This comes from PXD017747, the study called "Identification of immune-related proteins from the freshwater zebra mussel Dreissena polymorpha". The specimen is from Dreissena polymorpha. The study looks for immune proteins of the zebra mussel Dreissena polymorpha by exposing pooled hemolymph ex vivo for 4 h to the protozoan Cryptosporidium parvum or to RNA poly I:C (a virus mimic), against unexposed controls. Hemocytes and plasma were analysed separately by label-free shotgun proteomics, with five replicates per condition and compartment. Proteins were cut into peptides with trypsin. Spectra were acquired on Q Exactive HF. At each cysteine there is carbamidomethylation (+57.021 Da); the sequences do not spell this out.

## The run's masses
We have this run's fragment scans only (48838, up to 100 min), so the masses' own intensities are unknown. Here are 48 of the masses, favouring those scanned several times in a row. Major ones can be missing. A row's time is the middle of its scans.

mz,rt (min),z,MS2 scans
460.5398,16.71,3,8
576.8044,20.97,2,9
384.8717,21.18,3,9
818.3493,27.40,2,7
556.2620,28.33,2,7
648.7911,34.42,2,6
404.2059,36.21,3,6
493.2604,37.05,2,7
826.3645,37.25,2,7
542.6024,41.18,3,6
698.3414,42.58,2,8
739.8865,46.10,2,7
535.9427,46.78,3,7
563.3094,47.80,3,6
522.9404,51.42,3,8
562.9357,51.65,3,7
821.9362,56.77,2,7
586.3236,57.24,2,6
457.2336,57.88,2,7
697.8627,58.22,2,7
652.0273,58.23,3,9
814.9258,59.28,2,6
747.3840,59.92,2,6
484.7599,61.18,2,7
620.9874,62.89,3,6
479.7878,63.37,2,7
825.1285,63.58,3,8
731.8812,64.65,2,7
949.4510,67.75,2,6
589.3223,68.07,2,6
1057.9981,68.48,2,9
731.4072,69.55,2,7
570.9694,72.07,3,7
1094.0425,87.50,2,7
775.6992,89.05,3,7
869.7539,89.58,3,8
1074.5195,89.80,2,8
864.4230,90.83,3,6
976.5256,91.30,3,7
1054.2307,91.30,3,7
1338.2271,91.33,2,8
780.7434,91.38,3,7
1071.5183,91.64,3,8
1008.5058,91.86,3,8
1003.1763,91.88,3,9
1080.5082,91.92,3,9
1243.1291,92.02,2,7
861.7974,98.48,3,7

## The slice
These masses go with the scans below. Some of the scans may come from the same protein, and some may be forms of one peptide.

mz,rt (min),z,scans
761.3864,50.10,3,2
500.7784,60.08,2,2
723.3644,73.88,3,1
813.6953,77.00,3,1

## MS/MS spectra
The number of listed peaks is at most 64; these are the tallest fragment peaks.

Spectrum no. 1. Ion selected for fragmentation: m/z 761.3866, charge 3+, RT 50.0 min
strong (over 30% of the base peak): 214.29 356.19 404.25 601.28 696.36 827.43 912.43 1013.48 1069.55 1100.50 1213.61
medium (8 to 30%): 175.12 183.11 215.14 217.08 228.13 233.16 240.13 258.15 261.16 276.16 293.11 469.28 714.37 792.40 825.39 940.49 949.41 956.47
Peptide: INQIKDDIEISTSEYEKEK 0.99
Protein: Heat shock protein 60 (DPMN_062056, A0A9D4HIY9)
Interpreted peaks:
* 217.08 = SE internal
* 228.13 = b2
* 258.15 = y2-H2O
* 276.16 = y2
* 293.11 = EY internal
* 356.19 = b3
* 404.25 = y3
* 469.28 = b4
* 696.36 = y5
* 825.39 = y6
* 827.43 = b7
* 912.43 = y7
* 1013.48 = y8
* 1069.55 = b9
* 1100.50 = y9
* 1213.61 = y10

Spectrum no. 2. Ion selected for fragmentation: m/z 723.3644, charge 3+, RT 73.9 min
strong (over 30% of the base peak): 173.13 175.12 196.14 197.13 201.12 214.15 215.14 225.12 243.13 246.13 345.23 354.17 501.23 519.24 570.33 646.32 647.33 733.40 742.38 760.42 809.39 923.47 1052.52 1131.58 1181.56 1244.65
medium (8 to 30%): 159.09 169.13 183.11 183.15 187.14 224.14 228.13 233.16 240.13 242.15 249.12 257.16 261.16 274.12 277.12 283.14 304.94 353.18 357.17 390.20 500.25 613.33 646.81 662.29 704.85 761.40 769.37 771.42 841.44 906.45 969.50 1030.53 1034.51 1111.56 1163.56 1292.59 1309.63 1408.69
Peptide: QLEFLEVQEEYIKDEQK 0.99
Protein: 26S proteasome regulatory subunit 6B (DPMN_095798, A0A9D4R342)
Interpreted peaks:
* 214.15 = a2
* 215.14 = LE-CO internal
* 224.14 = b2-H2O
* 225.12 = b2-NH3
* 228.13 = VQ internal
* 233.16 = FL-CO internal
* 242.15 = b2
* 243.13 = LE internal
* 249.12 = EF-CO internal
* 257.16 = y2-H2O
* 261.16 = FL internal
* 277.12 = EF internal
* 353.18 = b3-H2O
* 354.17 = b3-NH3
* 357.17 = EVQ internal
* 390.20 = LEF internal
* 500.25 = b4-H2O
* 501.23 = b4-NH3
* 519.24 = y4
* 613.33 = b5-H2O
* 646.32 = y10-H2O²⁺
* 646.81 = y10-NH3²⁺
* 647.33 = y5
* 704.85 = y11²⁺
* 742.38 = b6-H2O
* 760.42 = y6
* 769.37 = y12²⁺
* 841.44 = b7-H2O
* 906.45 = y7-NH3
* 923.47 = y7
* 969.50 = b8-H2O
* 1034.51 = y8-H2O
* 1052.52 = y8
* 1163.56 = y9-H2O
* 1181.56 = y9
* 1292.59 = y10-NH3
* 1309.63 = y10
* 1408.69 = b11

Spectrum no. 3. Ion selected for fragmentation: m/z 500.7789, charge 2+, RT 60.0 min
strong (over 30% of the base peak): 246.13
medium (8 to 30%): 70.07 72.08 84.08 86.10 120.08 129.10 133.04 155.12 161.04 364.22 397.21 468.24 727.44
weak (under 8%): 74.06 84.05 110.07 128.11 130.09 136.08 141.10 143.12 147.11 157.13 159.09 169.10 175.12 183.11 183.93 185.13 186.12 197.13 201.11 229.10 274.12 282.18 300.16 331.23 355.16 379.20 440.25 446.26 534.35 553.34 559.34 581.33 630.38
Peptide: CIPALDAIK 0.99
Protein: Heat shock protein 60 (DPMN_062056, A0A9D4HIY9)
Interpreted peaks:
* 70.07 = imm P
* 84.08 = imm K-NH3
* 86.10 = imm L/I
* 129.10 = y1-H2O
* 130.09 = y1-NH3
* 133.04 = a1
* 141.10 = PA-CO internal
* 147.11 = y1
* 157.13 = AL-CO internal
* 169.10 = PA internal
* 185.13 = AL internal
* 246.13 = a2
* 274.12 = b2
* 282.18 = IPA internal
* 300.16 = ALD internal
* 331.23 = y3
* 364.22 = y7²⁺
* 397.21 = PALD internal
* 446.26 = y4
* 468.24 = PALDA internal
* 559.34 = y5
* 581.33 = PALDAI internal
* 630.38 = y6
* 727.44 = y7

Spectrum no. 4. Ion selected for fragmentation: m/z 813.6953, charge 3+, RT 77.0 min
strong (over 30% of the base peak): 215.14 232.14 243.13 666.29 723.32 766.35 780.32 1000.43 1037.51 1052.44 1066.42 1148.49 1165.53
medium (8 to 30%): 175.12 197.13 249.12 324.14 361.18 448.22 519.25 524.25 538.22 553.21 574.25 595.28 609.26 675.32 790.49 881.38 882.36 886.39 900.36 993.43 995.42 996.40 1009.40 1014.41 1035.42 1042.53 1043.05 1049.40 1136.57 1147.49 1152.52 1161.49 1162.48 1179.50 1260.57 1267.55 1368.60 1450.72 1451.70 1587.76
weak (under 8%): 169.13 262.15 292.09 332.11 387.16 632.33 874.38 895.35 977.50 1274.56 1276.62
Peptide: unidentified

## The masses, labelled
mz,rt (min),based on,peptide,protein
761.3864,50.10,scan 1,INQIKDDIEISTSEYEKEK,Heat shock protein 60 (A0A9D4HIY9)
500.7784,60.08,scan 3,CIPALDAIK,Heat shock protein 60 (A0A9D4HIY9)
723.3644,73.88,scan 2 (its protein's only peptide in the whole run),QLEFLEVQEEYIKDEQK,26S proteasome regulatory subunit 6B (A0A9D4R342) (rests on one peptide)
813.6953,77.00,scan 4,unassigned,-

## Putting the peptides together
- Scans 1 and 3: 2 peptides of Heat shock protein 60 (DPMN_062056, A0A9D4HIY9). These scans cover residues 376-394 and 452-460 of its 580 residues.